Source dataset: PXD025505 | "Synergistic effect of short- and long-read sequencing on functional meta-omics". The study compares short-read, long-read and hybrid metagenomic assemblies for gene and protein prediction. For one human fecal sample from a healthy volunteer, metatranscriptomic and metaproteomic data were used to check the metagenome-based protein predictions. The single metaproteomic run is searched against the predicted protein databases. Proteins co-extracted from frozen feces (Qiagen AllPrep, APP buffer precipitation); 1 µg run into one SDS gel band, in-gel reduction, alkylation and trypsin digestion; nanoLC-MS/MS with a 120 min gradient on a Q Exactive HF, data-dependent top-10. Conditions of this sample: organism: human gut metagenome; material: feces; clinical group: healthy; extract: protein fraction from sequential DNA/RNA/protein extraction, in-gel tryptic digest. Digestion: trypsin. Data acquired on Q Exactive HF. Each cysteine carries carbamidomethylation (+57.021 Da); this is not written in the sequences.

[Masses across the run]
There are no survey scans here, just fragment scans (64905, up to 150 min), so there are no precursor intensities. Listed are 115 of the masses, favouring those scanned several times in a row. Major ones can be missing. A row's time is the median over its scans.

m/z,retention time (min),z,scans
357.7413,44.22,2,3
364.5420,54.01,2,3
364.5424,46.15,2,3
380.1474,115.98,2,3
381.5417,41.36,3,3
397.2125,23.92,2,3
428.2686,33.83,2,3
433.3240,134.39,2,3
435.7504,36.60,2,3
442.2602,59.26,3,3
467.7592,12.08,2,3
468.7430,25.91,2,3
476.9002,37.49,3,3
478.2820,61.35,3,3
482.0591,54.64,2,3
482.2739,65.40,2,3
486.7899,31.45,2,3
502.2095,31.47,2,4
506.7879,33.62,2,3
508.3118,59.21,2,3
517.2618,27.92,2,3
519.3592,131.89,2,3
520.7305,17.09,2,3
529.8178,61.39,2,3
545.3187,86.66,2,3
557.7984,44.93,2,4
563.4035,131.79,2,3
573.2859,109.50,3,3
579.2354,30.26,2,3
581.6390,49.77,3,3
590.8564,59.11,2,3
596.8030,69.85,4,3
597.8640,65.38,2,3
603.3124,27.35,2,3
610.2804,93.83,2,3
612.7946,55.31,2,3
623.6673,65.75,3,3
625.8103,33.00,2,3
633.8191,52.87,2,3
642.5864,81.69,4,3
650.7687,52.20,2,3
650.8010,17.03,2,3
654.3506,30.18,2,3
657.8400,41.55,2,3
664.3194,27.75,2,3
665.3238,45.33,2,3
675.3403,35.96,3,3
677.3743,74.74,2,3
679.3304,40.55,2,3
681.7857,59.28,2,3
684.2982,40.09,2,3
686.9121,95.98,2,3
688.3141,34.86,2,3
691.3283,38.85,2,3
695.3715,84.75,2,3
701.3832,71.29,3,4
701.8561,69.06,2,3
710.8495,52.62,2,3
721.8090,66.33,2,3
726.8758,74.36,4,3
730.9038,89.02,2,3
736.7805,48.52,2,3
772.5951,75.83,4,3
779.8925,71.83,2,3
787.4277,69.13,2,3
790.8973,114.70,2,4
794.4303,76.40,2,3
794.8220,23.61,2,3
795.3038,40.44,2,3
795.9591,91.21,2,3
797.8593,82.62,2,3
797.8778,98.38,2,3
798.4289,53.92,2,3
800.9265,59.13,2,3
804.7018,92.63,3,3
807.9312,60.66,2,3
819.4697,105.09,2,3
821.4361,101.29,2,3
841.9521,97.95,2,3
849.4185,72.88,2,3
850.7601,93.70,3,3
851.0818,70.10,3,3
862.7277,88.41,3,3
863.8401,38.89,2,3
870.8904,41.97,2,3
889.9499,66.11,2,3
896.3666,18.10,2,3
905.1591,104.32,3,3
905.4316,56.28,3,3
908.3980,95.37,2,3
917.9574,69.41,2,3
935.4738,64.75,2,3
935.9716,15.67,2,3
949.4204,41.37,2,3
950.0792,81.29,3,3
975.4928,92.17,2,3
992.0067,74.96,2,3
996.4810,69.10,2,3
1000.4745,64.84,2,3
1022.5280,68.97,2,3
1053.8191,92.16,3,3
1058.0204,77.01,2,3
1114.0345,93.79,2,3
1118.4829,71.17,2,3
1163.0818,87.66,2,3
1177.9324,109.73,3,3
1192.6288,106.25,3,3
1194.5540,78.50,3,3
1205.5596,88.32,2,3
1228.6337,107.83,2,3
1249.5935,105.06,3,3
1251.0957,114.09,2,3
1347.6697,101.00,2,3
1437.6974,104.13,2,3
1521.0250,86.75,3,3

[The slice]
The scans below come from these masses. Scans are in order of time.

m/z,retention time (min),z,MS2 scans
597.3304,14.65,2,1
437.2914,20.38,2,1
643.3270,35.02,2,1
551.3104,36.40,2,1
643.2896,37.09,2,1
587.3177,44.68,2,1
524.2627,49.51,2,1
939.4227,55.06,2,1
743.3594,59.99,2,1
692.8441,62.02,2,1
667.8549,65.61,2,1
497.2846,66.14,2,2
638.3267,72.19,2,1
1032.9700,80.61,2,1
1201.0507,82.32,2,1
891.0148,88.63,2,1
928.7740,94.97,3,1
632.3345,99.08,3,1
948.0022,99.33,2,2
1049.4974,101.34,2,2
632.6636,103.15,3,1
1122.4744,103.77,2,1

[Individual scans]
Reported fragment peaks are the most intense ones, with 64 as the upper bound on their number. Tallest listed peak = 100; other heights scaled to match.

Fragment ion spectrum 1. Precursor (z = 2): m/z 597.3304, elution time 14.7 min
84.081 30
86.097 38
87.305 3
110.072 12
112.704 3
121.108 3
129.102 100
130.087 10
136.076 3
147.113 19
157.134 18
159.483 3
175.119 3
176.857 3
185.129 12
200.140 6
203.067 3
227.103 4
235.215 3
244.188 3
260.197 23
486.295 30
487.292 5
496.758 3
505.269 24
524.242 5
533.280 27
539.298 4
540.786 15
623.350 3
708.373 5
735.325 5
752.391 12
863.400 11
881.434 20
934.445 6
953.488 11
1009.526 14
Ions assigned:
147.113  y1
260.197  y2
486.295  y4
623.350  y5
1009.526  y8
505.269  y8^2+
185.129  b2
708.373  b6
129.102  y1-H2O
130.087  y1-NH3
496.758  y8-NH3^2+
157.134  a2
227.103  int(PE)
84.081  K-NH3 immonium
86.097  L/I immonium
110.072  H immonium
Call: ALEEKHPEIK, probability 0.98

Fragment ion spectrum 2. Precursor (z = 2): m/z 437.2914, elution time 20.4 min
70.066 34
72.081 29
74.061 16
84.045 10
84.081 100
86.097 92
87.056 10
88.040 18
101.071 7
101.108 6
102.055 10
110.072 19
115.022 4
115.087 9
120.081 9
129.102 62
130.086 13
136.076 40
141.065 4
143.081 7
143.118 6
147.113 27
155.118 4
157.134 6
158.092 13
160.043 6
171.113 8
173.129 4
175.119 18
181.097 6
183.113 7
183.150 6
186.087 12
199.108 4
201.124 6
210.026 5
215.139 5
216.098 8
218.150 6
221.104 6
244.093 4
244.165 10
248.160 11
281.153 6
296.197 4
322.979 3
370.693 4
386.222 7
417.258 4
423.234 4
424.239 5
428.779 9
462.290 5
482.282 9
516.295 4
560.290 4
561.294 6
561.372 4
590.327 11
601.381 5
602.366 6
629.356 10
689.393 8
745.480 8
Ions assigned:
147.113  y1
248.160  y2
462.290  y4
745.480  y7
129.102  y1-H2O
130.086  y1-NH3
183.113  b2-NH3
296.197  b3-NH3
101.108  a1
428.779  p-NH3^2+
72.081  V immonium
74.061  T immonium
84.081  K-NH3 immonium
86.097  L/I immonium
Call: KAIVTLTK, probability 0.98

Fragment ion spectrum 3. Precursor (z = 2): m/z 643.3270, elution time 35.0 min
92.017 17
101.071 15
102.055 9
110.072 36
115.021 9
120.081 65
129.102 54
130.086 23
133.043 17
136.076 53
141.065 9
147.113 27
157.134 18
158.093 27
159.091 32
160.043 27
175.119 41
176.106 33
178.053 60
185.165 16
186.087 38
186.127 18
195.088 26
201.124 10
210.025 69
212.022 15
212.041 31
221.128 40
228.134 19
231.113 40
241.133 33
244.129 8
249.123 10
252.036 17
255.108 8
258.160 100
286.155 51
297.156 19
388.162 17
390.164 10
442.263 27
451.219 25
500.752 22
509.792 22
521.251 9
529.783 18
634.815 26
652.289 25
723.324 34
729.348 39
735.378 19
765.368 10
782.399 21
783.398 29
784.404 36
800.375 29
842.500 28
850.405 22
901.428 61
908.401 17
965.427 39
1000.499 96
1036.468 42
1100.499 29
Ions assigned:
175.119  y1
729.348  y6
800.375  y7
901.428  y8
451.219  y8^2+
1000.499  y9
500.752  y9^2+
286.155  b2
158.093  y1-NH3
258.160  a2
634.815  p-NH3^2+
110.072  H immonium
133.043  C(cam) immonium
159.091  W immonium
Call: WVVTAGHCISR, probability 0.99

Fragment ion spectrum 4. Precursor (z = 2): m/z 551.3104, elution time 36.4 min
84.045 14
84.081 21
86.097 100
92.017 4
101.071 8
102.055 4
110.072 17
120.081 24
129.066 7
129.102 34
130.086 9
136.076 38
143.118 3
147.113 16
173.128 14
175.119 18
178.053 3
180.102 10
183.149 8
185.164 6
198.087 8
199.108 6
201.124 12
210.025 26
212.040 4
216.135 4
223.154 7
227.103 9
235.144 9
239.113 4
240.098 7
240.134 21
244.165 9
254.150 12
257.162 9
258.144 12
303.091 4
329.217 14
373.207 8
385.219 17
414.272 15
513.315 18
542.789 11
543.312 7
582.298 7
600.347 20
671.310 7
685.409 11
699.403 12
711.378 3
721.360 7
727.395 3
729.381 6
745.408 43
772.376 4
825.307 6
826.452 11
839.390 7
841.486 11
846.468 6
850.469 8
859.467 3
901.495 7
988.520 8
Ions assigned:
147.113  y1
745.408  y7
373.207  y7^2+
901.495  y9
988.520  y10
201.124  b2
258.144  b3
129.102  y1-H2O
130.086  y1-NH3
727.395  y7-H2O
826.452  y8-H2O
240.134  b3-H2O
173.128  a2
542.789  p-NH3^2+
254.150  int(GVP)
84.045  E-H2O immonium
84.081  K-NH3 immonium
86.097  L/I immonium
102.055  E immonium
Call: ISGVPITEGTK, probability 0.99

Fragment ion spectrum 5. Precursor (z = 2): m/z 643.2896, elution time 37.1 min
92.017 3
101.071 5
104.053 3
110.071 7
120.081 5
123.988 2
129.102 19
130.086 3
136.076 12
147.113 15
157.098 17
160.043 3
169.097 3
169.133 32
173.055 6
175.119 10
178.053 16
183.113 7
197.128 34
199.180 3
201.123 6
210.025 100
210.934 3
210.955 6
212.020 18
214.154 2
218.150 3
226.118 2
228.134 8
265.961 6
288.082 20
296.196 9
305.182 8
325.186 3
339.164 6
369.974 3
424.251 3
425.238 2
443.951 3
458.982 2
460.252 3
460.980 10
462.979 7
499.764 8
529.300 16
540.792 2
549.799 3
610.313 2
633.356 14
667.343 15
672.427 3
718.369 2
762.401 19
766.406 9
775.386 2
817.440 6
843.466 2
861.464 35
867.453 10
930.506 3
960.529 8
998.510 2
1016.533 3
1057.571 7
Ions assigned:
147.113  y1
218.150  y2
610.313  y5
667.343  y6
766.406  y7
867.453  y8
998.510  y9
173.055  b2
288.082  b3
129.102  y1-H2O
130.086  y1-NH3
201.123  y2-NH3
101.071  Q immonium
104.053  M immonium
136.076  Y immonium
Call: DGDMTVGQYTAK, probability 0.99
Further peaks fit a co-eluting peptide: VGAPVVEGATVSAK [z=2] - b2 157.098, b3 228.134, y3 305.182, b4 325.186, y7 633.356, y8 762.401, y9 861.464, y10 960.529

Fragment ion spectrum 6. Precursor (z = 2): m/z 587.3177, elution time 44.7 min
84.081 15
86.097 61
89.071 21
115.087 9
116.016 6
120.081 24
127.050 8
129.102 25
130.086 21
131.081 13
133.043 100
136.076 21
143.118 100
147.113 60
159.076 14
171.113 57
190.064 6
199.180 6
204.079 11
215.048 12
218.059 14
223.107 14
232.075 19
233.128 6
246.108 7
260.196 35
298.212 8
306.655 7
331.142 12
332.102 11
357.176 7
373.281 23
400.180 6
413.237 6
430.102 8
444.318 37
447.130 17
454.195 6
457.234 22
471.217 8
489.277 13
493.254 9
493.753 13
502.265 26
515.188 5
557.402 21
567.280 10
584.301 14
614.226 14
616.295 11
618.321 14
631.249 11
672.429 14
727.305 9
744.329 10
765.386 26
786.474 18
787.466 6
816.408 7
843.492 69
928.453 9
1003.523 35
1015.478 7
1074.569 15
Ions assigned:
147.113  y1
260.196  y2
373.281  y3
444.318  y4
557.402  y5
672.429  y6
786.474  y7
843.492  y8
1003.523  y9
502.265  y9^2+
1074.569  y10
171.113  b2
331.142  b3
129.102  y1-H2O
130.086  y1-NH3
493.753  y9-NH3^2+
143.118  a2
190.064  int(CG-CO)
204.079  int(AC-CO)
218.059  int(CG)
232.075  int(AC)
298.212  int(IAL)
332.102  int(CGN)
400.180  int(GNDI)
413.237  int(DIAL)
447.130  int(CGND)
84.081  K-NH3 immonium
86.097  L/I immonium
133.043  C(cam) immonium
Call: VACGNDIALIK, probability 0.99

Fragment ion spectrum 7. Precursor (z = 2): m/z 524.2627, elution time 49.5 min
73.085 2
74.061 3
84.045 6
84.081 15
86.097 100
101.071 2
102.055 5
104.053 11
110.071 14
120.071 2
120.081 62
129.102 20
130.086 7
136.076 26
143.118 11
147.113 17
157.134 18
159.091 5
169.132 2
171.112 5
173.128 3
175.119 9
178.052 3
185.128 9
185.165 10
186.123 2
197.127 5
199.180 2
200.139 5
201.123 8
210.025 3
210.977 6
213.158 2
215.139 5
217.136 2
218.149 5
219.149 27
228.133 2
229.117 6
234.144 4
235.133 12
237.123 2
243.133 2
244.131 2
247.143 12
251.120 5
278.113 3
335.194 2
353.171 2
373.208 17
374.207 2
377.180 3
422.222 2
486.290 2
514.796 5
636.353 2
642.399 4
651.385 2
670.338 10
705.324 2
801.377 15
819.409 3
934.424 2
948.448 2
Ions assigned:
147.113  y1
234.144  y2
335.194  y3
422.222  y4
670.338  y6
801.377  y7
948.448  y8
247.143  b2
129.102  y1-H2O
130.086  y1-NH3
219.149  a2
74.061  T immonium
84.081  K-NH3 immonium
104.053  M immonium
120.081  F immonium
Call: VFMFTSTSK, probability 0.99

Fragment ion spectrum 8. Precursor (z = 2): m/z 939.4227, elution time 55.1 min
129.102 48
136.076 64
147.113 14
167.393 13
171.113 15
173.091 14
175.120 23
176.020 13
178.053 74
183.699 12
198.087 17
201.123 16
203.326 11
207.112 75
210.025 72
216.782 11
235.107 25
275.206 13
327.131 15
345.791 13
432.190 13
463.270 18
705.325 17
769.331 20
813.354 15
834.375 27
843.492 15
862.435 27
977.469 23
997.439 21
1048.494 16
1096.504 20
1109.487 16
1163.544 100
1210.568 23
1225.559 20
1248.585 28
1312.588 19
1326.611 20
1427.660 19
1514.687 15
Ions assigned:
175.120  y1
769.331  y6
997.439  y8
1096.504  y9
1225.559  y10
1312.588  y11
173.091  b2
1109.487  b10
834.375  y7-CH4SO
1248.585  y11-CH4SO
136.076  Y immonium
Call: TAETYSEVVEGM(ox)QFDR, probability 0.90

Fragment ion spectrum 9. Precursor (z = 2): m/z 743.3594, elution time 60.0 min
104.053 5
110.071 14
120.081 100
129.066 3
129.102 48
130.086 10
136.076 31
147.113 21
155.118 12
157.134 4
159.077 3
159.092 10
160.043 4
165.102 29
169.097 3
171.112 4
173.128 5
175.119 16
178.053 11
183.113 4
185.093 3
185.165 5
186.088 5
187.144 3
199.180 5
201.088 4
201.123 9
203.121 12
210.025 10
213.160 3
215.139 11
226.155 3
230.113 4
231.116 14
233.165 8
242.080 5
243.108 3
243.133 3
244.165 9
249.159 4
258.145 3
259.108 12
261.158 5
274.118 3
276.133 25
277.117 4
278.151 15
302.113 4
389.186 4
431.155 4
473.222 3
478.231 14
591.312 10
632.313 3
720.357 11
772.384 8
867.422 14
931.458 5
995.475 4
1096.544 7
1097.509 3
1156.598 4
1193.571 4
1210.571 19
Ions assigned:
147.113  y1
278.151  y2
478.231  y4
591.312  y5
720.357  y6
867.422  y7
995.475  y8
1210.571  y10
276.133  b2
129.102  y1-H2O
130.086  y1-NH3
389.186  y3-H2O
259.108  b2-NH3
201.088  int(AE)
215.139  int(EL-CO)
230.113  int(TQ)
243.108  int(QN)
243.133  int(EL)
277.117  int(FE)
104.053  M immonium
120.081  F immonium
Call: FQNTQFELAEMK, probability 0.99

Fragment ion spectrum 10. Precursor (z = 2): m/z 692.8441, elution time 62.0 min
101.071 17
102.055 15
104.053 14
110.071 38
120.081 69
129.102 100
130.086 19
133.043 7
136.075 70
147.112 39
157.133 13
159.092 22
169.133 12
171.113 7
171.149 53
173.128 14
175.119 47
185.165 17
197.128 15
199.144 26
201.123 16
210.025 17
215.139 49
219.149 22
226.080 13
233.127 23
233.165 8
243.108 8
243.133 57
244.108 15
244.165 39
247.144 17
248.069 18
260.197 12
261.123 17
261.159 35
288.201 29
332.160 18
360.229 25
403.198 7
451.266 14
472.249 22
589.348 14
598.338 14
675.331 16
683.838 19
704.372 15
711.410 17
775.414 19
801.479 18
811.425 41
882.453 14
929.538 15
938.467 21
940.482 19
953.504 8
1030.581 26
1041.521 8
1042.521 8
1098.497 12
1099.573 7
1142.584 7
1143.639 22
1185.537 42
Ions assigned:
175.119  y1
589.348  y5
704.372  y6
775.414  y7
938.467  y8
1098.497  y9
1185.537  y10
199.144  b2
171.149  a2
683.838  p-NH3^2+
104.053  M immonium
133.043  C(cam) immonium
136.075  Y immonium
Call: VVSCYADIVAMR at M+1, probability 0.99

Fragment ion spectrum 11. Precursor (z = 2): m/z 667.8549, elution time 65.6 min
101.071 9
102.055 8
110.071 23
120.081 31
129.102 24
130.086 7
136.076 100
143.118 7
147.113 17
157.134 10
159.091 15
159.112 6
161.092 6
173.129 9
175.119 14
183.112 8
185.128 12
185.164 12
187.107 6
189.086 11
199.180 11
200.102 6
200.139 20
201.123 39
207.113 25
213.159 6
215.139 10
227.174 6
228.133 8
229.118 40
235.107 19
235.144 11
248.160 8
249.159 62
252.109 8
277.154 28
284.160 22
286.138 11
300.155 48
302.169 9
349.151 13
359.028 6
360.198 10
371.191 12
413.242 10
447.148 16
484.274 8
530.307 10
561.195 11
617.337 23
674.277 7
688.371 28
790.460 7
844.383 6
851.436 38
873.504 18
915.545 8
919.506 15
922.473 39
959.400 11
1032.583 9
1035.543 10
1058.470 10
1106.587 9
Ions assigned:
175.119  y1
360.198  y4
530.307  y6
617.337  y7
688.371  y8
851.436  y9
922.473  y10
1106.587  y12
229.118  b2
300.155  b3
413.242  b4
484.274  b5
201.123  a2
157.134  int(IA-CO)
185.128  int(IA)
207.113  int(AY-CO)
228.133  int(GIG)
235.107  int(AY)
136.076  Y immonium
Call: DIALAYASGIGAGR, probability 0.99

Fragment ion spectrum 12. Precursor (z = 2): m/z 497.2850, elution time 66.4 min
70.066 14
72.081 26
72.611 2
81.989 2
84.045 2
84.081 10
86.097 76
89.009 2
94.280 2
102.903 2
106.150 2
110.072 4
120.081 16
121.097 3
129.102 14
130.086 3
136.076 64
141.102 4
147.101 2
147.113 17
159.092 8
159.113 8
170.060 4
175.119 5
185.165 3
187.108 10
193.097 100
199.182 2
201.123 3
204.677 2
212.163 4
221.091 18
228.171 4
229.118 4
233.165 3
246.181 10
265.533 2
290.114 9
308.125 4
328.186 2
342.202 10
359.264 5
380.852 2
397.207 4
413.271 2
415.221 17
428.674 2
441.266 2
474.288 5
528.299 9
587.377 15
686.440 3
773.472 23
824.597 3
Ions assigned:
147.113  y1
246.181  y2
359.264  y3
474.288  y4
587.377  y5
686.440  y6
773.472  y7
221.091  b2
308.125  b3
129.102  y1-H2O
130.086  y1-NH3
228.171  y2-H2O
290.114  b3-H2O
193.097  a2
159.113  int(SV-CO)
187.108  int(SV)
201.123  int(LD-CO)
229.118  int(LD)
328.186  int(VLD)
342.202  int(LDI)
441.266  int(VLDI)
72.081  V immonium
84.081  K-NH3 immonium
86.097  L/I immonium
136.076  Y immonium
Call: GYSVLDIVK, probability 0.99

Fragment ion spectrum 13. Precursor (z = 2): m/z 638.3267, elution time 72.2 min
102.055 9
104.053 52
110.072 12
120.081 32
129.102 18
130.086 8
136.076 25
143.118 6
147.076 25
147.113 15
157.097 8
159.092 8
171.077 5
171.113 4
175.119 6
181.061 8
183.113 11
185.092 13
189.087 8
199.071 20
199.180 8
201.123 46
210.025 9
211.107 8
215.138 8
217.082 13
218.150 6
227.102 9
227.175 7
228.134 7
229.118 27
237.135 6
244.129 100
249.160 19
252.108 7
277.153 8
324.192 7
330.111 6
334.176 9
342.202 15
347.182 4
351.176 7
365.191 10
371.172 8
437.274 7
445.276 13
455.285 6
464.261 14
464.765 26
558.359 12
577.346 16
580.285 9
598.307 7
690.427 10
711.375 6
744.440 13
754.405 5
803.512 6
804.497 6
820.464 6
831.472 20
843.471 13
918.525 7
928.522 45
Ions assigned:
147.113  y1
218.150  y2
445.276  y4
558.359  y5
744.440  y6
831.472  y7
928.522  y8
464.765  y8^2+
217.082  b2
129.102  y1-H2O
130.086  y1-NH3
201.123  y2-NH3
199.071  b2-H2O
330.111  b3-H2O
102.055  a1
189.087  a2
371.172  int(PSW)
104.053  M immonium
159.092  W immonium
Call: ESMPSWINLAK, probability 0.99

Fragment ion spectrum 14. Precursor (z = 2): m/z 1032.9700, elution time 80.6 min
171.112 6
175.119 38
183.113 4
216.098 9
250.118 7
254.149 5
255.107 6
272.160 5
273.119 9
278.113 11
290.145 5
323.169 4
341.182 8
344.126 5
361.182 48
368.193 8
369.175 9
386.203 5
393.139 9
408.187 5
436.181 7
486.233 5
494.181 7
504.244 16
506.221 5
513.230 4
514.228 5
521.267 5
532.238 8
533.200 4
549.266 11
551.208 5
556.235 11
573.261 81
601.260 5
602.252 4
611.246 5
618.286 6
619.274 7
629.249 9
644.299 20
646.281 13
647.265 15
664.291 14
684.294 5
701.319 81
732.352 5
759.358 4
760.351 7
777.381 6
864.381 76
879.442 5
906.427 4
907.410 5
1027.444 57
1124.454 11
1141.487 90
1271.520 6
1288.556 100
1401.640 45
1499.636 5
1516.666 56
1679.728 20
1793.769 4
Ions assigned:
175.119  y1
290.145  y2
361.182  y3
573.261  y5
644.299  y6
701.319  y7
864.381  y8
1027.444  y9
514.228  y9^2+
1141.487  y10
1288.556  y11
1401.640  y12
1516.666  y13
1679.728  y14
1793.769  y15
171.112  b2
272.160  b3
386.203  b4
549.266  b5
664.291  b6
777.381  b7
273.119  y2-NH3
556.235  y5-NH3
684.294  y7-NH3
1124.454  y10-NH3
1271.520  y11-NH3
1499.636  y13-NH3
254.149  b3-H2O
368.193  b4-H2O
369.175  b4-NH3
532.238  b5-NH3
646.281  b6-H2O
647.265  b6-NH3
759.358  b7-H2O
760.351  b7-NH3
906.427  b8-H2O
907.410  b8-NH3
521.267  a5
216.098  int(TN)
250.118  int(NY-CO)
278.113  int(NY)
393.139  int(NYD)
436.181  int(GTNY)
506.221  int(NYDL)
Call: LGTNYDLFNYYGAPDADR, probability 0.99

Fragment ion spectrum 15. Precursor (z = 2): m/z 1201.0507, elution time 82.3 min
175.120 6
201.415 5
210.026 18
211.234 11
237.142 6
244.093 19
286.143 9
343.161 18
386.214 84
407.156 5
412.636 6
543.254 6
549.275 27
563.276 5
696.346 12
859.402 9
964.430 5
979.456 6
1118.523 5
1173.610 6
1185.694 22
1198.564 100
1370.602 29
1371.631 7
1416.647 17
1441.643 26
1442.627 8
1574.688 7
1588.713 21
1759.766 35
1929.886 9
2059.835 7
Ions assigned:
175.120  y1
386.214  y4
549.275  y5
696.346  y6
859.402  y7
1198.564  y10
1370.602  y12
1441.643  y13
1588.713  y14
1759.766  y16
1929.886  y18
244.093  b2
343.161  b3
Call: NEVEGLGNFAGDPNQYFYPGGR, probability 0.99

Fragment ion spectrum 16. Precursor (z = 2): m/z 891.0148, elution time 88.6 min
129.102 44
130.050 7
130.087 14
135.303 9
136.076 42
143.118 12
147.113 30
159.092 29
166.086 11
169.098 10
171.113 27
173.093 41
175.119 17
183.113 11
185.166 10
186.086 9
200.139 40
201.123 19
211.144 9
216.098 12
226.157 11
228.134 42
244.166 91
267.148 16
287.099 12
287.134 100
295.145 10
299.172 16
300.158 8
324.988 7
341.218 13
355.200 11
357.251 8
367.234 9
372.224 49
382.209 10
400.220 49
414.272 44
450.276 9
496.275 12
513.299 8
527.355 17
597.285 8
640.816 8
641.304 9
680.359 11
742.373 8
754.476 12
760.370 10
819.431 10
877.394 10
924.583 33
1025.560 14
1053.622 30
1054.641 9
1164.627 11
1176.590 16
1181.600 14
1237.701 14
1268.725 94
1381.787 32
Ions assigned:
147.113  y1
244.166  y2
357.251  y3
414.272  y4
527.355  y5
754.476  y7
924.583  y9
1053.622  y10
1268.725  y12
1381.787  y13
173.093  b2
287.134  b3
400.220  b4
513.299  b5
129.102  y1-H2O
130.087  y1-NH3
226.157  y2-H2O
382.209  b4-H2O
496.275  b5-NH3
372.224  a4
143.118  int(GL-CO)
171.113  int(GL)
183.113  int(LS-H2O)
186.086  int(AN)
200.139  int(NL-CO)
201.123  int(LS)
211.144  int(LP)
216.098  int(SQ)
228.134  int(NL)
299.172  int(ANL)
300.158  int(EGL)
341.218  int(NLL)
Call: TANLLSQEGLNIIGLPK, probability 0.99

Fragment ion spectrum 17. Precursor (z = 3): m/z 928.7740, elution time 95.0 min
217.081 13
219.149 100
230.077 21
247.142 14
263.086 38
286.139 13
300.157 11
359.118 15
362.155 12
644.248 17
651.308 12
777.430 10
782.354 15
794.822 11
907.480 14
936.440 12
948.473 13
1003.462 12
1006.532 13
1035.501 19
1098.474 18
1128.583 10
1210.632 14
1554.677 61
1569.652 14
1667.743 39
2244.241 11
Ions assigned: none
Call: no confident match

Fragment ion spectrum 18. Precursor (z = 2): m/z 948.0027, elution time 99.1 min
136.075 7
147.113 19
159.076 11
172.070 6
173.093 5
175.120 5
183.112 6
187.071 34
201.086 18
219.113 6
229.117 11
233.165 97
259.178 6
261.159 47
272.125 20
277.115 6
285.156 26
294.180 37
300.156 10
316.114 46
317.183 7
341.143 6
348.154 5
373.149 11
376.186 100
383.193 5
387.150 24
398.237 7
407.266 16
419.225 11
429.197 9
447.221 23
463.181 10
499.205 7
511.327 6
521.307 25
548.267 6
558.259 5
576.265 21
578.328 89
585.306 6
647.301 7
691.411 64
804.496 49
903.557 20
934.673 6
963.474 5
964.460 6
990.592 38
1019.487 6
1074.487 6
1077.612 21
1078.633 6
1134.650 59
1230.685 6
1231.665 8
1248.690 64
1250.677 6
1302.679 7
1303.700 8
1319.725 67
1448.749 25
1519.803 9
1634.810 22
Ions assigned:
147.113  y1
294.180  y2
407.266  y3
521.307  y4
578.328  y5
691.411  y6
804.496  y7
903.557  y8
990.592  y9
1134.650  y11
1248.690  y12
1319.725  y13
1519.803  y15
261.159  b2
376.186  b3
447.221  b4
576.265  b5
647.301  b6
1230.685  y12-H2O
1231.665  y12-NH3
558.259  b5-H2O
233.165  a2
419.225  a4
548.267  a5
159.076  int(DA-CO)
172.070  int(NG)
173.093  int(AE-CO)
187.071  int(DA)
201.086  int(AE)
229.117  int(LD)
272.125  int(AEA)
285.156  int(LGN)
300.156  int(LDA)
316.114  int(DAE)
387.150  int(DAEA)
398.237  int(LLGN)
429.197  int(LDAE)
Call: FLDAEANGSSVLLGNLFK, probability 0.99

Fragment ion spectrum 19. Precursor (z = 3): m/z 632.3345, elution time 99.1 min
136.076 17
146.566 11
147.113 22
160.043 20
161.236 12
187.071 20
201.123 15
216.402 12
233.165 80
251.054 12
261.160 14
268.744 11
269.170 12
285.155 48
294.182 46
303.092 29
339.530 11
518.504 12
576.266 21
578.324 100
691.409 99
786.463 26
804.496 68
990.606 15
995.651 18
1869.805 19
The same neutral mass as scan 18, in a different charge state and at about the same time. Recurring here: that scan's b2, b5, y1, y2, y5, y6, y7 and y9.
Ions assigned:
147.113  y1
294.182  y2
578.324  y5
691.409  y6
804.496  y7
990.606  y9
261.160  b2
576.266  b5
233.165  a2
187.071  int(DA)
285.155  int(LGN)
Call: FLDAEANGSSVLLGNLFK, probability 0.90

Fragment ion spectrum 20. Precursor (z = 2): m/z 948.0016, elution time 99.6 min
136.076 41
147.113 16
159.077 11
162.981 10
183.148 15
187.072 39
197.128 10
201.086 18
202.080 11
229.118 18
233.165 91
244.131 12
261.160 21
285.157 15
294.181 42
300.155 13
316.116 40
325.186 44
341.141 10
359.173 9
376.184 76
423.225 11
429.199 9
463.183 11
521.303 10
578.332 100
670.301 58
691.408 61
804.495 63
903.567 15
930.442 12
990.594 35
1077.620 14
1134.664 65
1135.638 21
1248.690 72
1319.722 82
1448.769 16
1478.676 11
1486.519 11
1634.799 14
The same precursor as scan 18. The peaks in common include scan 18's y5, y6, y7, y8, y9, y11, y12 and y13.
Ions assigned:
147.113  y1
294.181  y2
521.303  y4
578.332  y5
691.408  y6
804.495  y7
903.567  y8
990.594  y9
1077.620  y10
1134.664  y11
1248.690  y12
1319.722  y13
1448.769  y14
261.160  b2
376.184  b3
233.165  a2
159.077  int(DA-CO)
187.072  int(DA)
201.086  int(AE)
229.118  int(LD)
285.157  int(LGN)
300.155  int(LDA)
429.199  int(LDAE)
Call: FLDAEANGSSVLLGNLFK, probability 0.99

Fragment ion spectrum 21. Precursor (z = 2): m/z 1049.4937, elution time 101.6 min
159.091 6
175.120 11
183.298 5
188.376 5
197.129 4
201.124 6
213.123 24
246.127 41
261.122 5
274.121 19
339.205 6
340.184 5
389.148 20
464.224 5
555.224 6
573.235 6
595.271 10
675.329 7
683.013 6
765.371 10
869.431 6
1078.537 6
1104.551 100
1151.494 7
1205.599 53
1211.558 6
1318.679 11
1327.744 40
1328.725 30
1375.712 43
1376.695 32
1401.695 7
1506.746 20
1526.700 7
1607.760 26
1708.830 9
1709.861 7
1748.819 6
Ions assigned:
175.120  y1
464.224  y4
595.271  y5
765.371  y7
1104.551  y10
1205.599  y11
1318.679  y12
1375.712  y13
1506.746  y14
1708.830  y16
274.121  b2
389.148  b3
573.235  b5-H2O
246.127  a2
340.184  int(PLE)
Call: CIDTTMGLTPLEGLMMGTR at M+1, probability 0.99

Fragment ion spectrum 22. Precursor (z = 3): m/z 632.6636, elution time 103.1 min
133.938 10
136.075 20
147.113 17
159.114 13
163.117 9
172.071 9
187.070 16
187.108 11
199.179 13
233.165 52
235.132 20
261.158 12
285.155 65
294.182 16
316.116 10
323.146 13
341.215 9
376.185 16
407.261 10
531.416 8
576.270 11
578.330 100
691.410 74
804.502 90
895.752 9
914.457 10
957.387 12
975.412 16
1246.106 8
Compared with scan 18, this peptide measures about 0.98 Da heavier. The peaks in common include scan 18's b3, b5, y1, y2, y3, y5, y6 and y7.
Ions assigned:
147.113  y1
294.182  y2
407.261  y3
578.330  y5
691.410  y6
804.502  y7
261.158  b2
376.185  b3
576.270  b5
975.412  b10-H2O
233.165  a2
159.114  int(SV-CO)
172.071  int(GN)
187.070  int(DA)
187.108  int(SV)
285.155  int(LGN)
316.116  int(DAE)
Call: FLDAEAN(deam)GSSVLLGNLFK, probability 0.90

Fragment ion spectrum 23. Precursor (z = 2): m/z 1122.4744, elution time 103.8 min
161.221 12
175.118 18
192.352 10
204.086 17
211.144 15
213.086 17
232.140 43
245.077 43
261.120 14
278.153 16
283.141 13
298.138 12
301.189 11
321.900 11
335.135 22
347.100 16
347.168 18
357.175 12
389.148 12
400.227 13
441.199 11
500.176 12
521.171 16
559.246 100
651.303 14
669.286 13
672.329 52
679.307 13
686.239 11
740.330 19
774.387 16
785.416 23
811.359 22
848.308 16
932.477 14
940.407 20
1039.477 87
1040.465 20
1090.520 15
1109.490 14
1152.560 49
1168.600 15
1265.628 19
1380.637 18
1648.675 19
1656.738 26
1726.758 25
Ions assigned:
278.153  y2
669.286  y5
740.330  y6
811.359  y7
940.407  y8
1039.477  y9
1152.560  y10
1265.628  y11
1726.758  y15
245.077  b2
500.176  b4-H2O
686.239  b6-H2O
347.100  int(CAD)
389.148  int(DLC)
Call: EDLCADCDLIVEAAFEDMK, probability 0.99

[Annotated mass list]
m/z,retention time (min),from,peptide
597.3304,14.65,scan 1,ALEEKHPEIK
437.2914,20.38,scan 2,KAIVTLTK
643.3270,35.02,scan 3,WVVTAGHCISR
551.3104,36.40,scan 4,ISGVPITEGTK
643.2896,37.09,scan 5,DGDMTVGQYTAK
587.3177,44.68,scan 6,VACGNDIALIK
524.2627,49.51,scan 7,VFMFTSTSK
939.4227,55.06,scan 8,TAETYSEVVEGM(ox)QFDR
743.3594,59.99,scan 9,FQNTQFELAEMK
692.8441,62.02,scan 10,VVSCYADIVAMR at M+1
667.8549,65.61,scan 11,DIALAYASGIGAGR
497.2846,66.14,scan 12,GYSVLDIVK
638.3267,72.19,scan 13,ESMPSWINLAK
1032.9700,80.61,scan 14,LGTNYDLFNYYGAPDADR
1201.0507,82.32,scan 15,NEVEGLGNFAGDPNQYFYPGGR
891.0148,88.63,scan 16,TANLLSQEGLNIIGLPK
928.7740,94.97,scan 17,unlabelled
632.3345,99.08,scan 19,FLDAEANGSSVLLGNLFK
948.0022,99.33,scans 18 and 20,FLDAEANGSSVLLGNLFK
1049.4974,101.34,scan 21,CIDTTMGLTPLEGLMMGTR at M+1
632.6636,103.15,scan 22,FLDAEAN(deam)GSSVLLGNLFK
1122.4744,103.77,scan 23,EDLCADCDLIVEAAFEDMK